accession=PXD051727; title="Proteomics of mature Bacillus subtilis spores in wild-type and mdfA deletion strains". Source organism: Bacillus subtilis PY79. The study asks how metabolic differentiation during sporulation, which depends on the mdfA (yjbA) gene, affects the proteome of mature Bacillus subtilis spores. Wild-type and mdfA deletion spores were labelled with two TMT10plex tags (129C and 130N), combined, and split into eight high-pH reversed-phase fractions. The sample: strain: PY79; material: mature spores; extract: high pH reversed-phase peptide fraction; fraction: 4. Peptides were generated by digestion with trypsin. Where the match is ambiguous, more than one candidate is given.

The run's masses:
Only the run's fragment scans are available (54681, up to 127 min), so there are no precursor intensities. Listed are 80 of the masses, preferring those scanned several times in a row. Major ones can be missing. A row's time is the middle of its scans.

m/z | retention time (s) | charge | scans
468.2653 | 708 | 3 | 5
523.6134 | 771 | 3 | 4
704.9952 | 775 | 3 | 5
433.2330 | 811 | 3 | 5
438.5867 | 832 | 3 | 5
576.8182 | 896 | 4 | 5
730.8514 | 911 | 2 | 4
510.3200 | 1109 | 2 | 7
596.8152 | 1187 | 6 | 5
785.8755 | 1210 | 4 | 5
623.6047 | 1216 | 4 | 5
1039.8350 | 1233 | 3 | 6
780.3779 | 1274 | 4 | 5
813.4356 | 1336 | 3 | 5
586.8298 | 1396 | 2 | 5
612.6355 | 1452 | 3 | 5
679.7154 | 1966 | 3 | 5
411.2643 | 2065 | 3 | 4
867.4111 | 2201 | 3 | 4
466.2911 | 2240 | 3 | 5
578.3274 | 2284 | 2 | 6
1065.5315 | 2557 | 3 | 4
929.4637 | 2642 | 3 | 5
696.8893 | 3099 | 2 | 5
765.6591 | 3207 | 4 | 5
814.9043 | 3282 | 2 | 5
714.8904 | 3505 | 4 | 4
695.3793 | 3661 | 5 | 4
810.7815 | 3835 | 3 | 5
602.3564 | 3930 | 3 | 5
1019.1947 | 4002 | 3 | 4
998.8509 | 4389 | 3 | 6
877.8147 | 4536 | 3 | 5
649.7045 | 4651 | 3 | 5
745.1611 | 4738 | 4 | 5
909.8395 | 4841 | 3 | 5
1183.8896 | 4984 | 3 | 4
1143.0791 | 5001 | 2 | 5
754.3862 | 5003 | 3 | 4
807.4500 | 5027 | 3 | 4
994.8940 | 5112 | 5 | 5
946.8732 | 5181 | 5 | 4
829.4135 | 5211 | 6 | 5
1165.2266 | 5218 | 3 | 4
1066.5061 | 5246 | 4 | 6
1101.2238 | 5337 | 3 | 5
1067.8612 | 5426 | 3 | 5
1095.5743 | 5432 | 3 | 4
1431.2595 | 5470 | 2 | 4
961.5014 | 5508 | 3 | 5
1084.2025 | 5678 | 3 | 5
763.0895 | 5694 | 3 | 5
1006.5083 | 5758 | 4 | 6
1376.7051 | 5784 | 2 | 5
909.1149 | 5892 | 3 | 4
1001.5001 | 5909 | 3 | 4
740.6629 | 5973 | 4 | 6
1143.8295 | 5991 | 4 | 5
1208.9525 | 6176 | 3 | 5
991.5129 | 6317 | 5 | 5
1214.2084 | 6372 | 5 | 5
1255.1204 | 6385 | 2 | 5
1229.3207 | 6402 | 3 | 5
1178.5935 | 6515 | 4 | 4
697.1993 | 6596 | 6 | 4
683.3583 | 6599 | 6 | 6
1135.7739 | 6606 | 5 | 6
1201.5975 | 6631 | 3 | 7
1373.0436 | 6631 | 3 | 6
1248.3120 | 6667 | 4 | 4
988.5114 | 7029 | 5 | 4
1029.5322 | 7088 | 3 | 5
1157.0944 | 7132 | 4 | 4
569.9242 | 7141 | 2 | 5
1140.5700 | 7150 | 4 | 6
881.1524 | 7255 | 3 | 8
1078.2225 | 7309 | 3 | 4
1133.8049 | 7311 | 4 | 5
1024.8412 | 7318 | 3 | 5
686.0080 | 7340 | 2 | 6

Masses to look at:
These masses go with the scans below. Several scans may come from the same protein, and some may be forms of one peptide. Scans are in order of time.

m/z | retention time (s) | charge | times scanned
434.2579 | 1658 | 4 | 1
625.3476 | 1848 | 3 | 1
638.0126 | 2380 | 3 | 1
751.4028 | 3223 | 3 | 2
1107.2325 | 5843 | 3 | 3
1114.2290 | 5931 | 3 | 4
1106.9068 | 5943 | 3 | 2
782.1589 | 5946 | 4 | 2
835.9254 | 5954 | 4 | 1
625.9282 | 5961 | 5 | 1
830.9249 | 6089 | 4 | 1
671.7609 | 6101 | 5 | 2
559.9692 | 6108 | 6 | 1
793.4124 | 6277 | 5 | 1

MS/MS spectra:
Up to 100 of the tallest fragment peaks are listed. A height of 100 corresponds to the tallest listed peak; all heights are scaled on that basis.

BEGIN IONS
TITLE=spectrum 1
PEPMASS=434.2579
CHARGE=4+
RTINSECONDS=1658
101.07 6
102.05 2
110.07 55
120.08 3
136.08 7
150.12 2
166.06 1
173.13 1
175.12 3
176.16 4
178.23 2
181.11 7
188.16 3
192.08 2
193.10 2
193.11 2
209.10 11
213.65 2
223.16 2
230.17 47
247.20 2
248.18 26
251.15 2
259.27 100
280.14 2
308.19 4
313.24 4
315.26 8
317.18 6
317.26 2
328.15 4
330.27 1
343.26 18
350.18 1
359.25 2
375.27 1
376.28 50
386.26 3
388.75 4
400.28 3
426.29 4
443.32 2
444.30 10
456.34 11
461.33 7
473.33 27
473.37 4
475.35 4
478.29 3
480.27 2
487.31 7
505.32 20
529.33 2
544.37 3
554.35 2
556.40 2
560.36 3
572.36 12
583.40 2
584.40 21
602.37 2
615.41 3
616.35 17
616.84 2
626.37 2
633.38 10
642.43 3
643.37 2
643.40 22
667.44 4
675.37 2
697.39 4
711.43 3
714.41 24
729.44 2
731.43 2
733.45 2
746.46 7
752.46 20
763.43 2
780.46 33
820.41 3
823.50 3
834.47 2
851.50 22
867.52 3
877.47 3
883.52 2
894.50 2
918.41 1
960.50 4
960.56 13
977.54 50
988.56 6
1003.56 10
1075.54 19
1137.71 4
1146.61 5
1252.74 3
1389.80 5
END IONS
Peptide call: [+229.1629]-ITQAHAHLQEK[+229.1629] - 99%
Fragment matches: 101.07 = Q immonium, 102.05 = E immonium, 110.07 = H immonium, 230.17 = intact tag, 280.14 = internal-AHA, 308.19 = y3-H2O 2+, 315.26 = a1, 343.26 = b1, 359.25 = y1-NH3, 376.28 = y1, 426.29 = b2-H2O, 444.30 = b2, 487.31 = y2-H2O, 505.32 = y2, 544.37 = a3, 554.35 = b3-H2O, 572.36 = b3, 615.41 = a4, 616.35 = y3-NH3, 626.37 = b4-NH3, 633.38 = y3, 643.40 = b4, 729.44 = y4-NH3, 746.46 = y4, 752.46 = a5, 763.43 = b5-NH3, 780.46 = b5, 823.50 = a6, 834.47 = b6-NH3, 851.50 = b6, 883.52 = y5, 960.56 = a7, 988.56 = b7

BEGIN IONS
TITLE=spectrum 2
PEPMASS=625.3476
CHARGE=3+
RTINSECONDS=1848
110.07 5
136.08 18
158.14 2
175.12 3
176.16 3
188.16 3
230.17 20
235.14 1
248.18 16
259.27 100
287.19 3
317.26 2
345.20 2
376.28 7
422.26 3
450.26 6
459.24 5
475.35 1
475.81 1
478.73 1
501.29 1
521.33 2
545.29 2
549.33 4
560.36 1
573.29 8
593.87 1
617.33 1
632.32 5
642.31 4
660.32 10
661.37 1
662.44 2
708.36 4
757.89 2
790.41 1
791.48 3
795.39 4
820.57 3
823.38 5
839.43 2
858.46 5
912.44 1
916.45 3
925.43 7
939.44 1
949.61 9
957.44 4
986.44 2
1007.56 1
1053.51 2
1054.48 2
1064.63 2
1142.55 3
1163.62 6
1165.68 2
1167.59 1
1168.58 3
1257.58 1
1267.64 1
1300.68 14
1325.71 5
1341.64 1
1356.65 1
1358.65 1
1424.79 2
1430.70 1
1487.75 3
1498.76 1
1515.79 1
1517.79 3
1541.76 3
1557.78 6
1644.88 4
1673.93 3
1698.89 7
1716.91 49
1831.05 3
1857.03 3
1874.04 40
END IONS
Peptide call: [+229.1629]-GYVC[+57.0215]TDESK[+229.1629]K[+229.1629] - 99%
Fragment matches: 136.08 = Y immonium, 230.17 = intact tag, 287.19 = b1, 376.28 = y1, 422.26 = a2, 450.26 = b2, 521.33 = a3, 549.33 = b3, 820.57 = y3, 925.43 = b6, 949.61 = y4, 1054.48 = b7, 1064.63 = y5, 1165.68 = y6, 1325.71 = y7, 1424.79 = y8, 1498.76 = b9, 1874.04 = precursor

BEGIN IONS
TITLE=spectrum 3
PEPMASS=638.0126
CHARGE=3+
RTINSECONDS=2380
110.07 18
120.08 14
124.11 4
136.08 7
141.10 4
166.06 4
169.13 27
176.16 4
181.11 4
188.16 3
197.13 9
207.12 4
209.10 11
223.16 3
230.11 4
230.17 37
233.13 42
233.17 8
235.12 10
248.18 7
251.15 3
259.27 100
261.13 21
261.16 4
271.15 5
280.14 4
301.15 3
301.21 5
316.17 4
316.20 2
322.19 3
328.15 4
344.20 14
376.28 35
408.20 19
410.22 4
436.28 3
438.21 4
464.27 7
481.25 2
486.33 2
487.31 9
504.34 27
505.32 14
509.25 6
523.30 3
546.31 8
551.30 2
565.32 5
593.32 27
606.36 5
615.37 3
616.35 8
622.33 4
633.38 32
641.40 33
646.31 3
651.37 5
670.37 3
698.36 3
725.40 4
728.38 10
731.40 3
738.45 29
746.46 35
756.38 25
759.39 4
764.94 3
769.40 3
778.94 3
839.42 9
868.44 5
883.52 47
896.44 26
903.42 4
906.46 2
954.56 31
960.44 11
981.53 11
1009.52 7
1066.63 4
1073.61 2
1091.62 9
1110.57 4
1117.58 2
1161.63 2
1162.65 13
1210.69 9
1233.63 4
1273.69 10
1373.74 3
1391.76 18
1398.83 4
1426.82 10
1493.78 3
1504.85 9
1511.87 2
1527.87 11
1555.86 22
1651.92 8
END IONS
Against scan 1, the neutral mass is about 178.01 Da heavier. Shared peaks include scan 1's y1, y2, y3, y4 and y5.
Peptide call: M[+15.9949]LFITQAHAHLQEK[+229.1629] - 99%
Fragment matches: 110.07 = H immonium, 120.08 = F immonium, 197.13 = b2-CH4SO, 230.17 = intact tag, 233.13 = a2, 261.13 = b2, 280.14 = internal-AHA, 301.15 = internal-TQA, 322.19 = internal-AHL, 344.20 = b3-CH4SO, 376.28 = y1, 408.20 = b3, 438.21 = internal-TQAH, 487.31 = y2-H2O, 505.32 = y2, 546.31 = y7 2+, 615.37 = y3-H2O, 616.35 = y3-NH3, 622.33 = b5, 633.38 = y3, 746.46 = y4, 883.52 = y5, 954.56 = y6, 1073.61 = y7-H2O, 1091.62 = y7, 1162.65 = y8, 1273.69 = y9-NH3, 1373.74 = y10-H2O, 1391.76 = y10, 1504.85 = y11, 1651.92 = y12

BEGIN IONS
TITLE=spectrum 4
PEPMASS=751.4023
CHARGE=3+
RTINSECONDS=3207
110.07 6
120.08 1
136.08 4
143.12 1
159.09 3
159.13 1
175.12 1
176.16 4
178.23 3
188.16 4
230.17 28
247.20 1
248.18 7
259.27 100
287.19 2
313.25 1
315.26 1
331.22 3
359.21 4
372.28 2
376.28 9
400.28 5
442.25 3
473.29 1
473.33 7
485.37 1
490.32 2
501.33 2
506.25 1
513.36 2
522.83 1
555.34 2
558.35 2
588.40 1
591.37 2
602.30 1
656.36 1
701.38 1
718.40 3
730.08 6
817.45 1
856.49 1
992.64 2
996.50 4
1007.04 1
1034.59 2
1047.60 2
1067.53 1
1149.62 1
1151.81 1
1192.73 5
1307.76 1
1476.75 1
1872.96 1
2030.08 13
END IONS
Peptide call: [+229.1629]-EM[+15.9949]IYYDAEQMK[+229.1629]K[+229.1629] - 90%
Fragment matches: 136.08 = Y immonium, 230.17 = intact tag, 331.22 = a1, 359.21 = b1, 376.28 = y1, 442.25 = b2-CH4SO, 506.25 = b2, 555.34 = b3-CH4SO, 718.40 = b4-CH4SO, 730.08 = precursor-CH4SO 3+, 817.45 = y9 2+, 992.64 = y4, 996.50 = b6-CH4SO, 1067.53 = b7-CH4SO, 1192.73 = y6, 1307.76 = y7

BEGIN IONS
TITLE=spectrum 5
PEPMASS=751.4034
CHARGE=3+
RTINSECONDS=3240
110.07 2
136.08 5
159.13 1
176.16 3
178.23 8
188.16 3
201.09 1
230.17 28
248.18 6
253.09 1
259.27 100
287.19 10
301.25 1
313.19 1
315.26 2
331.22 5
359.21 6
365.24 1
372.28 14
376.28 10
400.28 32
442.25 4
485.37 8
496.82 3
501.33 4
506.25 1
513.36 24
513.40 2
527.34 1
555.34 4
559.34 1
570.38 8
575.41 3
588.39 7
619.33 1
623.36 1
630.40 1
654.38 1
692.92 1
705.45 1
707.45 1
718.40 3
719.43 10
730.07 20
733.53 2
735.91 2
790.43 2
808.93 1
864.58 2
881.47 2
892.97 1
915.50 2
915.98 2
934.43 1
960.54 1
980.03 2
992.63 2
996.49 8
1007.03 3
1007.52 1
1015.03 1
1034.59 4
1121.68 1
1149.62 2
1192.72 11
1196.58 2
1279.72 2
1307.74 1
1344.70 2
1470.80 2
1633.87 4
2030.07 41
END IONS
Same precursor as scan 4. Shared peaks include scan 4's b1, b2, y1, y4, y6 and y7.
Peptide call: [+229.1629]-EM[+15.9949]IYYDAEQMK[+229.1629]K[+229.1629] - 90%
Fragment matches: 136.08 = Y immonium, 230.17 = intact tag, 331.22 = a1, 359.21 = b1, 376.28 = y1, 442.25 = b2-CH4SO, 496.82 = y4 2+, 506.25 = b2, 555.34 = b3-CH4SO, 619.33 = b3, 654.38 = y7 2+, 718.40 = b4-CH4SO, 730.07 = precursor-CH4SO 3+, 733.53 = y2, 735.91 = y8 2+, 808.93 = y9-NH3 2+, 864.58 = y3, 992.63 = y4, 996.49 = b6-CH4SO, 1121.68 = y5, 1192.72 = y6, 1196.58 = b8-CH4SO, 1307.74 = y7, 1470.80 = y8, 1633.87 = y9

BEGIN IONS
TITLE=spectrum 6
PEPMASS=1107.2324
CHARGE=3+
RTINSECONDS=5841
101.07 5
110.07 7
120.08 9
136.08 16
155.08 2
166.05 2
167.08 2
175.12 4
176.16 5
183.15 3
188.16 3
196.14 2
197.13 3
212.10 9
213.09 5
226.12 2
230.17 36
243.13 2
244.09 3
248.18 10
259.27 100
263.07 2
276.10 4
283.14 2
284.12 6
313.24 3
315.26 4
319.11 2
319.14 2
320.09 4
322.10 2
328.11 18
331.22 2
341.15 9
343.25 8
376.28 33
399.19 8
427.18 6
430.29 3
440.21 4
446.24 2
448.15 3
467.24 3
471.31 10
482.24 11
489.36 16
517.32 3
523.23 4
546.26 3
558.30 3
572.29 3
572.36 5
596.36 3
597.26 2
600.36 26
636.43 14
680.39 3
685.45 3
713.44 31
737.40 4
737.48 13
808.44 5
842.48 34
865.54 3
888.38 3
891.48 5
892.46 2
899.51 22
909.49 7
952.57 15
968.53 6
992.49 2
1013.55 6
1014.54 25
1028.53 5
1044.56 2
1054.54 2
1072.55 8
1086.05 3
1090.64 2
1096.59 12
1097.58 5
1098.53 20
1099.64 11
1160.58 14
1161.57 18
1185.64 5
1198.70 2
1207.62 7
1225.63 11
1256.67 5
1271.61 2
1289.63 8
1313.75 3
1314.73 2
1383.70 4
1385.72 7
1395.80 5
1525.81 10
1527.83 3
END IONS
Peptide call: [+229.1629]-LQELEGN[+0.9840]M[+15.9949]QIAASYPDDVFSQTFLK[+229.1629] - 70%; alternatively [+229.1629]-LQELEGNM[+15.9949]Q[+0.9840]IAASYPDDVFSQTFLK[+229.1629] - 25%
The doubt is over which residue is modified.
Fragment matches for the leading candidate: 101.07 = Q immonium, 120.08 = F immonium, 136.08 = Y immonium, 213.09 = internal-PD, 230.17 = intact tag, 243.13 = internal-EL, 263.07 = internal-N[+0.9840]M[+15.9949], 276.10 = internal-M[+15.9949]Q, 315.26 = a1, 320.09 = internal-GN[+0.9840]M[+15.9949], 328.11 = internal-PDD, 343.25 = b1, 376.28 = y1, 427.18 = internal-PDDV, 448.15 = internal-GN[+0.9840]M[+15.9949]Q, 471.31 = b2, 489.36 = y2, 572.36 = a3, 600.36 = b3, 636.43 = y3, 685.45 = a4, 713.44 = b4, 737.48 = y4, 842.48 = b5, 865.54 = y5, 899.51 = b6, 952.57 = y6, 1014.54 = b7, 1097.58 = b8-CH4SO, 1099.64 = y7, 1161.57 = b8, 1198.70 = y8, 1225.63 = b9-CH4SO, 1271.61 = b9-H2O, 1289.63 = b9, 1525.81 = y11

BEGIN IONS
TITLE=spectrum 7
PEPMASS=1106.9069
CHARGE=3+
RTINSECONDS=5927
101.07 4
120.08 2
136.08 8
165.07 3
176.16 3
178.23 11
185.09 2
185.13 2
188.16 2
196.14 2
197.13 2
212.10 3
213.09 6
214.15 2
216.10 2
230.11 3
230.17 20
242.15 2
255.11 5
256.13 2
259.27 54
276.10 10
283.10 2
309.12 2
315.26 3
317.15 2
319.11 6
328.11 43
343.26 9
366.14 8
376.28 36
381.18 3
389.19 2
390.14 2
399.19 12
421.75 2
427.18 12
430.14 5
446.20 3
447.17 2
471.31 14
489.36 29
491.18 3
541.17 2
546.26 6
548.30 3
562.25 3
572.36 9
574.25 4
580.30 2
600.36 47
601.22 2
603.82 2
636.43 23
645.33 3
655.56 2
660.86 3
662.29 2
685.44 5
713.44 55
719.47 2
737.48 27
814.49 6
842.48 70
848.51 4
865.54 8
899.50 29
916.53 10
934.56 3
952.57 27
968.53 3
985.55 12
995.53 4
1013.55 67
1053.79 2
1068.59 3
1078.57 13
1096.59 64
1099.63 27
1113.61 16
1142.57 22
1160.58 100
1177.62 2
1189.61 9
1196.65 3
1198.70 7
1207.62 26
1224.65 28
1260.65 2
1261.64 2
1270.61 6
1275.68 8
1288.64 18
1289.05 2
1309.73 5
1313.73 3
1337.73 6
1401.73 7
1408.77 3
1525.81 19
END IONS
Peptide call: [+229.1629]-LQELEGNM[+15.9949]QIAASYPDDVFSQTFLK[+229.1629] - 99%
Fragment matches: 101.07 = Q immonium, 120.08 = F immonium, 136.08 = Y immonium, 185.09 = internal-PD-CO, 185.13 = internal-IA, 212.10 = internal-QT-H2O, 213.09 = internal-PD, 214.15 = internal-QI-CO, 216.10 = internal-SQ, 230.11 = internal-QT, 230.17 = intact tag, 242.15 = internal-QI, 276.10 = internal-M[+15.9949]Q, 315.26 = a1, 317.15 = internal-SQT, 319.11 = internal-GNM[+15.9949], 328.11 = internal-PDD, 343.26 = b1, 376.28 = y1, 389.19 = internal-M[+15.9949]QI, 390.14 = internal-NM[+15.9949]Q, 427.18 = internal-PDDV, 447.17 = internal-GNM[+15.9949]Q, 471.31 = b2, 489.36 = y2, 491.18 = internal-YPDD, 572.36 = a3, 574.25 = internal-PDDVF, 600.36 = b3, 636.43 = y3, 685.44 = a4, 713.44 = b4, 719.47 = y4-H2O, 737.48 = y4, 814.49 = a5, 842.48 = b5, 848.51 = y5-NH3, 865.54 = y5, 899.50 = b6, 934.56 = y6-H2O, 952.57 = y6, 985.55 = a7, 995.53 = b7-H2O, 1013.55 = b7, 1096.59 = b8-CH4SO, 1099.63 = y7, 1142.57 = b8-H2O, 1160.58 = b8, 1198.70 = y8, 1224.65 = b9-CH4SO, 1260.65 = a9, 1288.64 = b9, 1313.73 = y9, 1337.73 = b10-CH4SO, 1401.73 = b10, 1408.77 = b11-CH4SO, 1525.81 = y11

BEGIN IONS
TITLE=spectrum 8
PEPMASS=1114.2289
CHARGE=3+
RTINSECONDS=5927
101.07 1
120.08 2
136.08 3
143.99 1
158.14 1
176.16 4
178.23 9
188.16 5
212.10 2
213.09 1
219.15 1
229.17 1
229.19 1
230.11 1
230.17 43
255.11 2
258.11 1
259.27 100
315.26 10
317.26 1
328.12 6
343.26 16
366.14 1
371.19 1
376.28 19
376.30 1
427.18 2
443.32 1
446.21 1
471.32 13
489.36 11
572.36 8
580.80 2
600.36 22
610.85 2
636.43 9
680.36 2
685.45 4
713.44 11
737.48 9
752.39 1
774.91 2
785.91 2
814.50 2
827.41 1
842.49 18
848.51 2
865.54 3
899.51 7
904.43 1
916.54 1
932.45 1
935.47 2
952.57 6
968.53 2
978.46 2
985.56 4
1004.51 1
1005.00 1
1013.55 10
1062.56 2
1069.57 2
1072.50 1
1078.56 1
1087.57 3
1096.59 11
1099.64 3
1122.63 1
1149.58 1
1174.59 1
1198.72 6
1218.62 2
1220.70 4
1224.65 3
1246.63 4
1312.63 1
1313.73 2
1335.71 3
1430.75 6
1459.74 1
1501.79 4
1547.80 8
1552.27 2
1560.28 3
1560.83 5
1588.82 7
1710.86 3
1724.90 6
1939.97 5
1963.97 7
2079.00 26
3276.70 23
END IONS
Compared with scan 7, this peptide measures about 21.97 Da heavier. Shared peaks include scan 7's y1, y2, y3, y4, y5, y6, y7 and y8. Moved by the same mass: scan 7's y9 to 1335.71, y11 to 1547.80.
Peptide call: [+229.1629]-LQELEGNM[+15.9949]QIAASYPDDVFSQTFLK[+229.1629] with a sodium ion in place of a proton (+21.982 Da); the site is not settled - 90%
Fragment matches: 101.07 = Q immonium, 120.08 = F immonium, 136.08 = Y immonium, 212.10 = internal-AAS-H2O, 230.11 = internal-AAS, 230.17 = intact tag, 315.26 = a1, 343.26 = b1, 371.19 = internal-QEL, 376.28 = y1, 443.32 = a2, 471.32 = b2, 489.36 = y2, 572.36 = a3, 600.36 = b3, 636.43 = y3, 685.45 = a4, 713.44 = b4, 737.48 = y4, 814.50 = a5, 842.49 = b5, 848.51 = y5-NH3, 865.54 = y5, 899.51 = b6, 952.57 = y6, 985.56 = a7, 1013.55 = b7, 1096.59 = b8-CH4SO, 1099.64 = y7, 1198.72 = y8, 1224.65 = b9-CH4SO, 1335.71 = y9, 1547.80 = y11, 1710.86 = y12, 1939.97 = y15, 2079.00 = b17-CH4SO

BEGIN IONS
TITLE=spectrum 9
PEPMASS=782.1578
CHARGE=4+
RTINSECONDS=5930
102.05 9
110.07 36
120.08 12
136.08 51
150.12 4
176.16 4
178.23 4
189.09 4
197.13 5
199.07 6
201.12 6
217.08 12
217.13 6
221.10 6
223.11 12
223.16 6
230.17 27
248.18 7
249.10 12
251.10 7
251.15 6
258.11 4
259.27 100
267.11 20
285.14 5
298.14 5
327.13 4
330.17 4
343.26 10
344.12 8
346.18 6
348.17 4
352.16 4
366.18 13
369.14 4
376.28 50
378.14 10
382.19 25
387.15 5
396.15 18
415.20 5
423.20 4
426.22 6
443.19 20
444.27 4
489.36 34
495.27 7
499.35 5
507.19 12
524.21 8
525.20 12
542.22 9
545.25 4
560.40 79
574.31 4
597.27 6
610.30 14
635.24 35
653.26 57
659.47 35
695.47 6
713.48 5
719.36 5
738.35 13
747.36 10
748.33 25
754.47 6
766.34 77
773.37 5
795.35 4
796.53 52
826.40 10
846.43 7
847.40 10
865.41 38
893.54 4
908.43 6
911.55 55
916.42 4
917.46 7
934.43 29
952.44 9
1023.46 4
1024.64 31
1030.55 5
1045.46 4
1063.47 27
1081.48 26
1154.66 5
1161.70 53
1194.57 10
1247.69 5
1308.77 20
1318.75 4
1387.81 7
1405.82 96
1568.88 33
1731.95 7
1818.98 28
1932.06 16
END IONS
Peptide call: EHEEQIVSEILSYYPFHIDHVALK[+229.1629] - 99%
Fragment matches: 102.05 = a1, 110.07 = H immonium, 120.08 = F immonium, 136.08 = Y immonium, 189.09 = internal-SE-CO, 199.07 = internal-SE-H2O, 201.12 = internal-LS, 217.08 = internal-SE, 223.11 = internal-SY-CO, 223.16 = internal-HI-CO, 230.17 = intact tag, 249.10 = b2-H2O, 251.10 = internal-SY, 251.15 = internal-HI, 258.11 = internal-EQ, 267.11 = b2, 285.14 = internal-FH, 327.13 = b5 2+, 330.17 = internal-SEI, 352.16 = internal-DHV, 366.18 = internal-HID, 369.14 = internal-EEQ-H2O, 376.28 = y1, 378.14 = b3-H2O, 382.19 = internal-PFH, 387.15 = internal-EEQ, 396.15 = b3, 423.20 = internal-DHVA, 489.36 = y2, 495.27 = internal-PFHI, 507.19 = b4-H2O, 524.21 = internal-HEEQ, 525.20 = b4, 545.25 = internal-YPFH, 560.40 = y3, 610.30 = internal-PFHID, 635.24 = b5-H2O, 653.26 = b5, 659.47 = y4, 738.35 = a6, 747.36 = internal-PFHIDH, 748.33 = b6-H2O, 766.34 = b6, 796.53 = y5, 847.40 = b7-H2O, 865.41 = b7, 893.54 = y6-H2O, 911.55 = y6, 917.46 = b23 3+, 934.43 = b8-H2O, 952.44 = b8, 1024.64 = y7, 1063.47 = b9-H2O, 1081.48 = b9, 1161.70 = y8, 1194.57 = b10, 1308.77 = y9, 1387.81 = y10-H2O, 1405.82 = y10, 1568.88 = y11, 1731.95 = y12, 1818.98 = y13, 1932.06 = y14

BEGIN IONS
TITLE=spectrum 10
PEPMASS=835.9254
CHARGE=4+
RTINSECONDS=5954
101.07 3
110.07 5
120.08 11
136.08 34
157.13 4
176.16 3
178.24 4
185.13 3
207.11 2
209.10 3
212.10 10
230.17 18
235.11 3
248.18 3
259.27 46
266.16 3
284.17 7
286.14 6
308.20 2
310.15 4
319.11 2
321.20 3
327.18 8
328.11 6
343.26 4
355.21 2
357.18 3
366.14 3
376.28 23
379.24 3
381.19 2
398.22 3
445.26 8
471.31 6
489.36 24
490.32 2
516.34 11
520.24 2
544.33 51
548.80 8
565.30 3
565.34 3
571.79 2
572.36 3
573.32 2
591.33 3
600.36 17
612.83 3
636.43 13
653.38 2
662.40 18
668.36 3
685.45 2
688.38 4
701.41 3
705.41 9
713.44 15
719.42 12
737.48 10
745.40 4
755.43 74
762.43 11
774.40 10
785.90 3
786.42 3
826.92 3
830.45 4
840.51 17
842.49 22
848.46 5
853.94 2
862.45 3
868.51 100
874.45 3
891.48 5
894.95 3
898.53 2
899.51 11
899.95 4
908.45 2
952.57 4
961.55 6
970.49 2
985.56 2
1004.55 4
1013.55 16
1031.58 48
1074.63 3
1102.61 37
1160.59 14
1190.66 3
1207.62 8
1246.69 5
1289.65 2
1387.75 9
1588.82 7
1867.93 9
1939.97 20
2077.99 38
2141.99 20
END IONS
Same neutral mass as scan 8, at another charge and at about the same time. Recurring here: that scan's b6, b7, y1, y2, y3, y4, y6 and y15.
Peptide call: [+229.1629]-LQELEGNM[+15.9949]QIAASYPDDVFSQTFLK[+229.1629] plus a sodium ion in place of a proton (+21.982 Da), site not determined - 90%
Fragment matches: 101.07 = Q immonium, 120.08 = F immonium, 136.08 = Y immonium, 230.17 = intact tag, 319.11 = internal-GNM[+15.9949], 343.26 = b1, 376.28 = y1, 471.31 = b2, 489.36 = y2, 572.36 = a3, 600.36 = b3, 636.43 = y3, 668.36 = y9 2+, 685.45 = a4, 713.44 = b4, 737.48 = y4, 774.40 = y11 2+, 842.49 = b5, 899.51 = b6, 952.57 = y6, 970.49 = y15 2+, 985.56 = a7, 1013.55 = b7, 1160.59 = b8, 1939.97 = y15

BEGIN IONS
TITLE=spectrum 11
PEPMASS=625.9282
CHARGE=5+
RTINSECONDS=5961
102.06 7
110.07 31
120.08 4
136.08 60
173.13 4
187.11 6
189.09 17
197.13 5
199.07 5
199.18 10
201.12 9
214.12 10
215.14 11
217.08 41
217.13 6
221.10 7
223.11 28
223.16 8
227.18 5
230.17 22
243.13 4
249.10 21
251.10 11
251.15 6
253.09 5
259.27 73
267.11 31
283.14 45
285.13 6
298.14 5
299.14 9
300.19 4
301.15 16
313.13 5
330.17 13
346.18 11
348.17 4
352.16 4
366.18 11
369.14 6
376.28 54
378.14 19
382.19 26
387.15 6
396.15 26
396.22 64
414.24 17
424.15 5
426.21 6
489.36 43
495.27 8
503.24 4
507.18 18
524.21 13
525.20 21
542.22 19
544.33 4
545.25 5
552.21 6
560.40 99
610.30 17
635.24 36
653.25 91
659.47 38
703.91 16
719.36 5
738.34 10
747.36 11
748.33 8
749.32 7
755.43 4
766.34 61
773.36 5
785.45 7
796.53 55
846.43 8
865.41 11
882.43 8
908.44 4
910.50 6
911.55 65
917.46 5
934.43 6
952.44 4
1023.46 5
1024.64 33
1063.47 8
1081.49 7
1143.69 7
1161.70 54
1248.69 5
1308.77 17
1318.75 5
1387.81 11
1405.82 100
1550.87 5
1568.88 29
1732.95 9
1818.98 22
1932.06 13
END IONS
The same neutral mass as scan 9, at another charge. The peaks in common include scan 9's y6, y7, y8, y9, y10, y11, y13 and y14.
Peptide call: EHEEQIVSEILSYYPFHIDHVALK[+229.1629] - 99%
Fragment matches: 102.06 = a1, 110.07 = H immonium, 120.08 = F immonium, 136.08 = Y immonium, 173.13 = internal-LS-CO, 187.11 = internal-VS, 189.09 = internal-SE-CO, 199.07 = internal-SE-H2O, 199.18 = internal-IL-CO, 201.12 = internal-LS, 215.14 = internal-EI-CO, 217.08 = internal-SE, 223.11 = internal-SY-CO, 223.16 = internal-HI-CO, 227.18 = internal-IL, 230.17 = intact tag, 243.13 = internal-EI, 249.10 = b2-H2O, 251.10 = internal-SY, 251.15 = internal-HI, 253.09 = internal-DH, 267.11 = b2, 285.13 = internal-FH, 300.19 = internal-IVS, 330.17 = internal-SEI, 352.16 = internal-DHV, 366.18 = internal-HID, 369.14 = internal-EEQ-H2O, 376.28 = y1, 378.14 = b3-H2O, 382.19 = internal-PFH, 387.15 = internal-EEQ, 396.15 = b3, 489.36 = y2, 495.27 = internal-PFHI, 503.24 = internal-HIDH, 507.18 = b4-H2O, 524.21 = internal-HEEQ, 525.20 = b4, 545.25 = internal-YPFH, 560.40 = y3, 610.30 = internal-PFHID, 635.24 = b5-H2O, 653.25 = b5, 659.47 = y4, 738.34 = a6, 747.36 = internal-PFHIDH, 748.33 = b6-H2O, 766.34 = b6, 796.53 = y5, 865.41 = b7, 911.55 = y6, 917.46 = b23 3+, 934.43 = b8-H2O, 952.44 = b8, 1024.64 = y7, 1063.47 = b9-H2O, 1081.49 = b9, 1143.69 = y8-H2O, 1161.70 = y8, 1308.77 = y9, 1387.81 = y10-H2O, 1405.82 = y10, 1550.87 = y11-H2O, 1568.88 = y11, 1818.98 = y13, 1932.06 = y14

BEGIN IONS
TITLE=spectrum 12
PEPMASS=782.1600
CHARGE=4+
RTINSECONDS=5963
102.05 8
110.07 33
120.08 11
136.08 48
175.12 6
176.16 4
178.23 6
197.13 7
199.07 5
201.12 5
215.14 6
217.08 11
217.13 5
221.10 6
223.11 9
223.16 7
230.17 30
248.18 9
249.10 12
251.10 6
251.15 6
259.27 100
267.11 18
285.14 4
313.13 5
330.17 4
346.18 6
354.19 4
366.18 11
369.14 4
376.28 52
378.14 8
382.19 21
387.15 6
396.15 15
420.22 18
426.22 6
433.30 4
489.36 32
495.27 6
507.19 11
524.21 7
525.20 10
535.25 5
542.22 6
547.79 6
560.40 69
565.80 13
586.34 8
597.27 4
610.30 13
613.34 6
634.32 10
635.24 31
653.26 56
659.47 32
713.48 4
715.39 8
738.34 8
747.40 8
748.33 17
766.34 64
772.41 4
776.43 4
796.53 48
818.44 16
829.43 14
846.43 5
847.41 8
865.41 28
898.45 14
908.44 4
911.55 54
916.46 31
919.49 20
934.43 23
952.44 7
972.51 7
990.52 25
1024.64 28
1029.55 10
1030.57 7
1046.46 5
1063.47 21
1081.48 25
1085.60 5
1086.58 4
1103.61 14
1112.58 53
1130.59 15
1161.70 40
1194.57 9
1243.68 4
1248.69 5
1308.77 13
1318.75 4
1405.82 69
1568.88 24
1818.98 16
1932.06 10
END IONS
The same neutral mass as scan 11, at another charge and at about the same time. Shared peaks include that scan's y6, y7, y8, y9, y10, y11, y13 and y14.
Peptide call: EHEEQIVSEILSYYPFHIDHVALK[+229.1629] - 99%
Fragment matches: 102.05 = a1, 110.07 = H immonium, 120.08 = F immonium, 136.08 = Y immonium, 199.07 = internal-SE-H2O, 201.12 = internal-LS, 217.08 = internal-SE, 223.11 = internal-SY-CO, 223.16 = internal-HI-CO, 230.17 = intact tag, 249.10 = b2-H2O, 251.10 = internal-SY, 251.15 = internal-HI, 267.11 = b2, 285.14 = internal-FH, 330.17 = internal-SEI, 366.18 = internal-HID, 369.14 = internal-EEQ-H2O, 376.28 = y1, 378.14 = b3-H2O, 382.19 = internal-PFH, 387.15 = internal-EEQ, 396.15 = b3, 489.36 = y2, 495.27 = internal-PFHI, 507.19 = b4-H2O, 524.21 = internal-HEEQ, 525.20 = b4, 560.40 = y3, 610.30 = internal-PFHID, 635.24 = b5-H2O, 653.26 = b5, 659.47 = y4, 738.34 = a6, 748.33 = b6-H2O, 766.34 = b6, 776.43 = y11-NH3 2+, 796.53 = y5, 847.41 = b7-H2O, 865.41 = b7, 911.55 = y6, 934.43 = b8-H2O, 952.44 = b8, 1024.64 = y7, 1063.47 = b9-H2O, 1081.48 = b9, 1161.70 = y8, 1194.57 = b10, 1308.77 = y9, 1405.82 = y10, 1568.88 = y11, 1818.98 = y13, 1932.06 = y14

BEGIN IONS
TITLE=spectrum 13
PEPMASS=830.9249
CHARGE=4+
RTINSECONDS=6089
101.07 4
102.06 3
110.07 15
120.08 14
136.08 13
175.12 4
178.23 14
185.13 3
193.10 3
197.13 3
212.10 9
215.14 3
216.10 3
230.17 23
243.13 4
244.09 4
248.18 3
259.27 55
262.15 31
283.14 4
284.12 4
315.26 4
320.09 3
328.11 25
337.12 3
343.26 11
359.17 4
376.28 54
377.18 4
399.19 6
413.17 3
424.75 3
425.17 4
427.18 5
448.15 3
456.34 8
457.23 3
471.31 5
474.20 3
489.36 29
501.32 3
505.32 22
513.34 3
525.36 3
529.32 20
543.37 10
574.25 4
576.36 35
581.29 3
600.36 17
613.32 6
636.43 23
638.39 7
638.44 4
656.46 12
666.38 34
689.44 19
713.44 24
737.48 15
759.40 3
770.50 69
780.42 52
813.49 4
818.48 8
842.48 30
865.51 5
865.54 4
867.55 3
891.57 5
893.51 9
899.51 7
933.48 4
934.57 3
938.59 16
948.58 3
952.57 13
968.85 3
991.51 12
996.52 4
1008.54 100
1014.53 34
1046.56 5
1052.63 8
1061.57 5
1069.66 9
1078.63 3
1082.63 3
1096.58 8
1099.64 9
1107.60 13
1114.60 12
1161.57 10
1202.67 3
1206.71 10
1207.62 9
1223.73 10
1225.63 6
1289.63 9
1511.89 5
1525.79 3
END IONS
Peptide call: [+229.1629]-LQELEGN[+0.9840]M[+15.9949]QIAASYPDDVFSQTFLK[+229.1629] at M+1 - 90%
Fragment matches: 101.07 = Q immonium, 102.06 = E immonium, 120.08 = F immonium, 136.08 = Y immonium, 230.17 = intact tag, 315.26 = a1, 320.09 = internal-GN[+0.9840]M[+15.9949], 328.11 = internal-PDD, 343.26 = b1, 376.28 = y1, 427.18 = internal-PDDV, 448.15 = internal-GN[+0.9840]M[+15.9949]Q, 471.31 = b2, 489.36 = y2, 574.25 = internal-PDDVF, 600.36 = b3, 636.43 = y3, 713.44 = b4, 737.48 = y4, 842.48 = b5, 865.54 = y5, 899.51 = b6, 934.57 = y6-H2O, 952.57 = y6, 996.52 = b7-H2O, 1014.53 = b7, 1099.64 = y7, 1161.57 = b8, 1225.63 = b9-CH4SO, 1289.63 = b9

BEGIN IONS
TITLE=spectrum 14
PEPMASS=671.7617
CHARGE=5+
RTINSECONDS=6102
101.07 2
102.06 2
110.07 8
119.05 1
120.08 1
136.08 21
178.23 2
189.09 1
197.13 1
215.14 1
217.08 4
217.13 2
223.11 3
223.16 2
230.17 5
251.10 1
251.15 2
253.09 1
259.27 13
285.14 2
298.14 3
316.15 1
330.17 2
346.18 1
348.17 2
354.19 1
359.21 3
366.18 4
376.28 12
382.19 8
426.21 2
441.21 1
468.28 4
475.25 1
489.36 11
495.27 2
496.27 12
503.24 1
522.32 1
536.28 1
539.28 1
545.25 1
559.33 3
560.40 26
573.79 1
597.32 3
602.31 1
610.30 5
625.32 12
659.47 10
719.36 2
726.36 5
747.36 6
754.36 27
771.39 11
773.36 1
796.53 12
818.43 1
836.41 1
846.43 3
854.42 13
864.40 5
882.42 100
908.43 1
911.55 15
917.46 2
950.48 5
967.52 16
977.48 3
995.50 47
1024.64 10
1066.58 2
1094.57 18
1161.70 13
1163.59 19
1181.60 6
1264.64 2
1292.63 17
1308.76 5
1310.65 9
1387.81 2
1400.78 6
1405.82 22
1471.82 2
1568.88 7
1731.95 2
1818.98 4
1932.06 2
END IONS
Compared with scan 12, the neutral mass is about 229.16 Da heavier. Recurring here: scan 12's y6, y7, y8, y9, y10, y11, y13 and y14. Moved by the same mass: scan 12's b2 to 496.27, b3 to 625.32, b4 to 754.36, b5 to 882.42, b6 to 995.50.
Peptide call: [+229.1629]-EHEEQIVSEILSYYPFHIDHVALK[+229.1629] - 99%
Fragment matches: 101.07 = Q immonium, 102.06 = E immonium, 110.07 = H immonium, 120.08 = F immonium, 136.08 = Y immonium, 189.09 = internal-SE-CO, 217.08 = internal-SE, 223.11 = internal-SY-CO, 223.16 = internal-HI-CO, 230.17 = intact tag, 251.10 = internal-SY, 251.15 = internal-HI, 253.09 = internal-DH, 285.14 = internal-FH, 298.14 = internal-VSE-H2O, 316.15 = internal-VSE, 330.17 = internal-SEI, 359.21 = b1, 366.18 = internal-HID, 376.28 = y1, 382.19 = internal-PFH, 468.28 = a2, 489.36 = y2, 495.27 = internal-PFHI, 496.27 = b2, 503.24 = internal-HIDH, 539.28 = b7-NH3 2+, 545.25 = internal-YPFH, 560.40 = y3, 597.32 = a3, 610.30 = internal-PFHID, 625.32 = b3, 659.47 = y4, 726.36 = a4, 747.36 = internal-PFHIDH, 754.36 = b4, 796.53 = y5, 854.42 = a5, 864.40 = b5-H2O, 882.42 = b5, 911.55 = y6, 995.50 = b6, 1024.64 = y7, 1066.58 = a7, 1094.57 = b7, 1161.70 = y8, 1163.59 = b8-H2O, 1181.60 = b8, 1292.63 = b9-H2O, 1308.76 = y9, 1310.65 = b9, 1387.81 = y10-H2O, 1405.82 = y10, 1568.88 = y11, 1731.95 = y12, 1818.98 = y13, 1932.06 = y14

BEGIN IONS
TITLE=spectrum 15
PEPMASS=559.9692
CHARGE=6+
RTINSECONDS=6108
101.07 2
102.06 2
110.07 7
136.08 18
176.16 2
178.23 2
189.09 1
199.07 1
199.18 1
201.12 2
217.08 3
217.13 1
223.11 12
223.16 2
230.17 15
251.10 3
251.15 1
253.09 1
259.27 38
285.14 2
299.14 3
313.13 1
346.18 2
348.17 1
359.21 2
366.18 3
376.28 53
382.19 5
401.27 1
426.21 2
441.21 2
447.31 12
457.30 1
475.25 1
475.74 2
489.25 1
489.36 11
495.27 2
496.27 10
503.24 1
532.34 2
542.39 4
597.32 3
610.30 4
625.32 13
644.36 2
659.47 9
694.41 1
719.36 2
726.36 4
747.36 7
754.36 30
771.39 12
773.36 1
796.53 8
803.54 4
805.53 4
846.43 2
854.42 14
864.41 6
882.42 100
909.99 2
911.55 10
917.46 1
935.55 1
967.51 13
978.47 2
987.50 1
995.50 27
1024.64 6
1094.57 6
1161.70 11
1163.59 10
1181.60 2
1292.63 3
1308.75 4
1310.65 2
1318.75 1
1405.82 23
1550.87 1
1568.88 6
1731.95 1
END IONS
The same neutral mass as scan 14, in a different charge state and at about the same time. The peaks in common include that scan's y4, y5, y6, y7, y8, y10, y11 and y12.
Peptide call: [+229.1629]-EHEEQIVSEILSYYPFHIDHVALK[+229.1629] - 99%
Fragment matches: 101.07 = Q immonium, 102.06 = E immonium, 110.07 = H immonium, 136.08 = Y immonium, 189.09 = internal-SE-CO, 199.07 = internal-SE-H2O, 201.12 = internal-LS, 217.08 = internal-SE, 223.11 = internal-SY-CO, 223.16 = internal-HI-CO, 230.17 = intact tag, 251.10 = internal-SY, 251.15 = internal-HI, 253.09 = internal-DH, 285.14 = internal-FH, 359.21 = b1, 366.18 = internal-HID, 376.28 = y1, 382.19 = internal-PFH, 489.25 = b6-H2O 2+, 489.36 = y2, 495.27 = internal-PFHI, 496.27 = b2, 503.24 = internal-HIDH, 542.39 = y3-H2O, 597.32 = a3, 610.30 = internal-PFHID, 625.32 = b3, 659.47 = y4, 694.41 = y10-H2O 2+, 726.36 = a4, 747.36 = internal-PFHIDH, 754.36 = b4, 796.53 = y5, 854.42 = a5, 864.41 = b5-H2O, 882.42 = b5, 909.99 = y13 2+, 911.55 = y6, 967.51 = a6, 978.47 = b6-NH3, 995.50 = b6, 1024.64 = y7, 1094.57 = b7, 1161.70 = y8, 1163.59 = b8-H2O, 1181.60 = b8, 1292.63 = b9-H2O, 1310.65 = b9, 1405.82 = y10, 1550.87 = y11-H2O, 1568.88 = y11, 1731.95 = y12

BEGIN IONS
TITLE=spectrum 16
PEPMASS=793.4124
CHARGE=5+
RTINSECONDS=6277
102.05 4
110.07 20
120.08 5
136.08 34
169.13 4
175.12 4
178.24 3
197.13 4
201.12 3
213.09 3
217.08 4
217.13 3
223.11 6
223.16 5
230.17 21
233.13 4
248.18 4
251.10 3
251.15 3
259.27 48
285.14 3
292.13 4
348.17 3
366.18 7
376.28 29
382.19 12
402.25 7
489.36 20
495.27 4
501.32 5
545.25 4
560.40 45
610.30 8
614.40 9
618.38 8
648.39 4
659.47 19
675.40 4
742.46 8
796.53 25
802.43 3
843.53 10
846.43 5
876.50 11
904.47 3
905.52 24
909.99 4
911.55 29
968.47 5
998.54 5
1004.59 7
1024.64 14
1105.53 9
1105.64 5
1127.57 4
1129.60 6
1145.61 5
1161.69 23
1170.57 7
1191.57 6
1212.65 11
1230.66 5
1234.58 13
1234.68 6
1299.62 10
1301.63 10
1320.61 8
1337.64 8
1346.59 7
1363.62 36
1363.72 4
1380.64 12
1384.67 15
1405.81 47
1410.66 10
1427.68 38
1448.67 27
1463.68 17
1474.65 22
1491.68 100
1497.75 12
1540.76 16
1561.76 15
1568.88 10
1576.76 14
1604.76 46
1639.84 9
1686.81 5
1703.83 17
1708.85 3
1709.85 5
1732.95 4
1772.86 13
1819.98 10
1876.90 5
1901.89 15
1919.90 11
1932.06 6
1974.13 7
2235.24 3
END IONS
Relative to scan 14, this peptide measures about 608.25 Da heavier. Recurring here: scan 14's y4, y5, y6, y7, y8, y10, y11 and y14.
Peptide call: [+42.0106]-M[+15.9949]YQK[+229.1629]EHEEQIVSEILSYYPFHIDHVALK[+229.1629] - 90%
Fragment matches: 102.05 = E immonium, 110.07 = H immonium, 120.08 = F immonium, 136.08 = Y immonium, 230.17 = intact tag, 366.18 = internal-HID, 376.28 = y1, 382.19 = internal-PFH, 489.36 = y2, 495.27 = internal-PFHI, 545.25 = internal-YPFH, 560.40 = y3, 610.30 = internal-PFHID, 659.47 = y4, 796.53 = y5, 909.99 = y13 2+, 911.55 = y6, 1024.64 = y7, 1161.69 = y8, 1405.81 = y10, 1568.88 = y11, 1732.95 = y25-H2O 2+, 1901.89 = b13-NH3, 1932.06 = y14

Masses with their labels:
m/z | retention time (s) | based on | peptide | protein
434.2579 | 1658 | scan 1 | [+229.1629]-ITQAHAHLQEK[+229.1629] | cotS
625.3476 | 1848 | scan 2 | [+229.1629]-GYVC[+57.0215]TDESK[+229.1629]K[+229.1629] | cotS
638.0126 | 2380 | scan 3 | M[+15.9949]LFITQAHAHLQEK[+229.1629] | cotS
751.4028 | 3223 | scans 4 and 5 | [+229.1629]-EM[+15.9949]IYYDAEQMK[+229.1629]K[+229.1629] | cotS
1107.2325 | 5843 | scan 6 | [+229.1629]-LQELEGN[+0.9840]M[+15.9949]QIAASYPDDVFSQTFLK[+229.1629] (site uncertain) | cotS
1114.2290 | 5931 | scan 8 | [+229.1629]-LQELEGNM[+15.9949]QIAASYPDDVFSQTFLK[+229.1629] + a sodium ion in place of a proton (+21.982 Da) (site open) | cotS
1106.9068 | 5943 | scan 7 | [+229.1629]-LQELEGNM[+15.9949]QIAASYPDDVFSQTFLK[+229.1629] | cotS
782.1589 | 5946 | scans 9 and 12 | EHEEQIVSEILSYYPFHIDHVALK[+229.1629] | cotS
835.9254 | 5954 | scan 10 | [+229.1629]-LQELEGNM[+15.9949]QIAASYPDDVFSQTFLK[+229.1629] + a sodium ion in place of a proton (+21.982 Da) (site open) | cotS
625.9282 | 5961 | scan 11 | EHEEQIVSEILSYYPFHIDHVALK[+229.1629] | cotS
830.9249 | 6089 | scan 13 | [+229.1629]-LQELEGN[+0.9840]M[+15.9949]QIAASYPDDVFSQTFLK[+229.1629] at M+1 | cotS
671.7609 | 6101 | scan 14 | [+229.1629]-EHEEQIVSEILSYYPFHIDHVALK[+229.1629] | cotS
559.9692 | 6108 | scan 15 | [+229.1629]-EHEEQIVSEILSYYPFHIDHVALK[+229.1629] | cotS
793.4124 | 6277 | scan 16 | [+42.0106]-M[+15.9949]YQK[+229.1629]EHEEQIVSEILSYYPFHIDHVALK[+229.1629] | cotS

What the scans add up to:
- Scans 1, 2, 3, 4, 5, 6, 7, 8, 9, 10, 11, 12, 13, 14, 15 and 16: 7 peptides of Spore coat protein S (cotS, P46914). These scans cover residues 1-28, 58-71, 105-116, 130-139 and 154-178 of its 351 residues.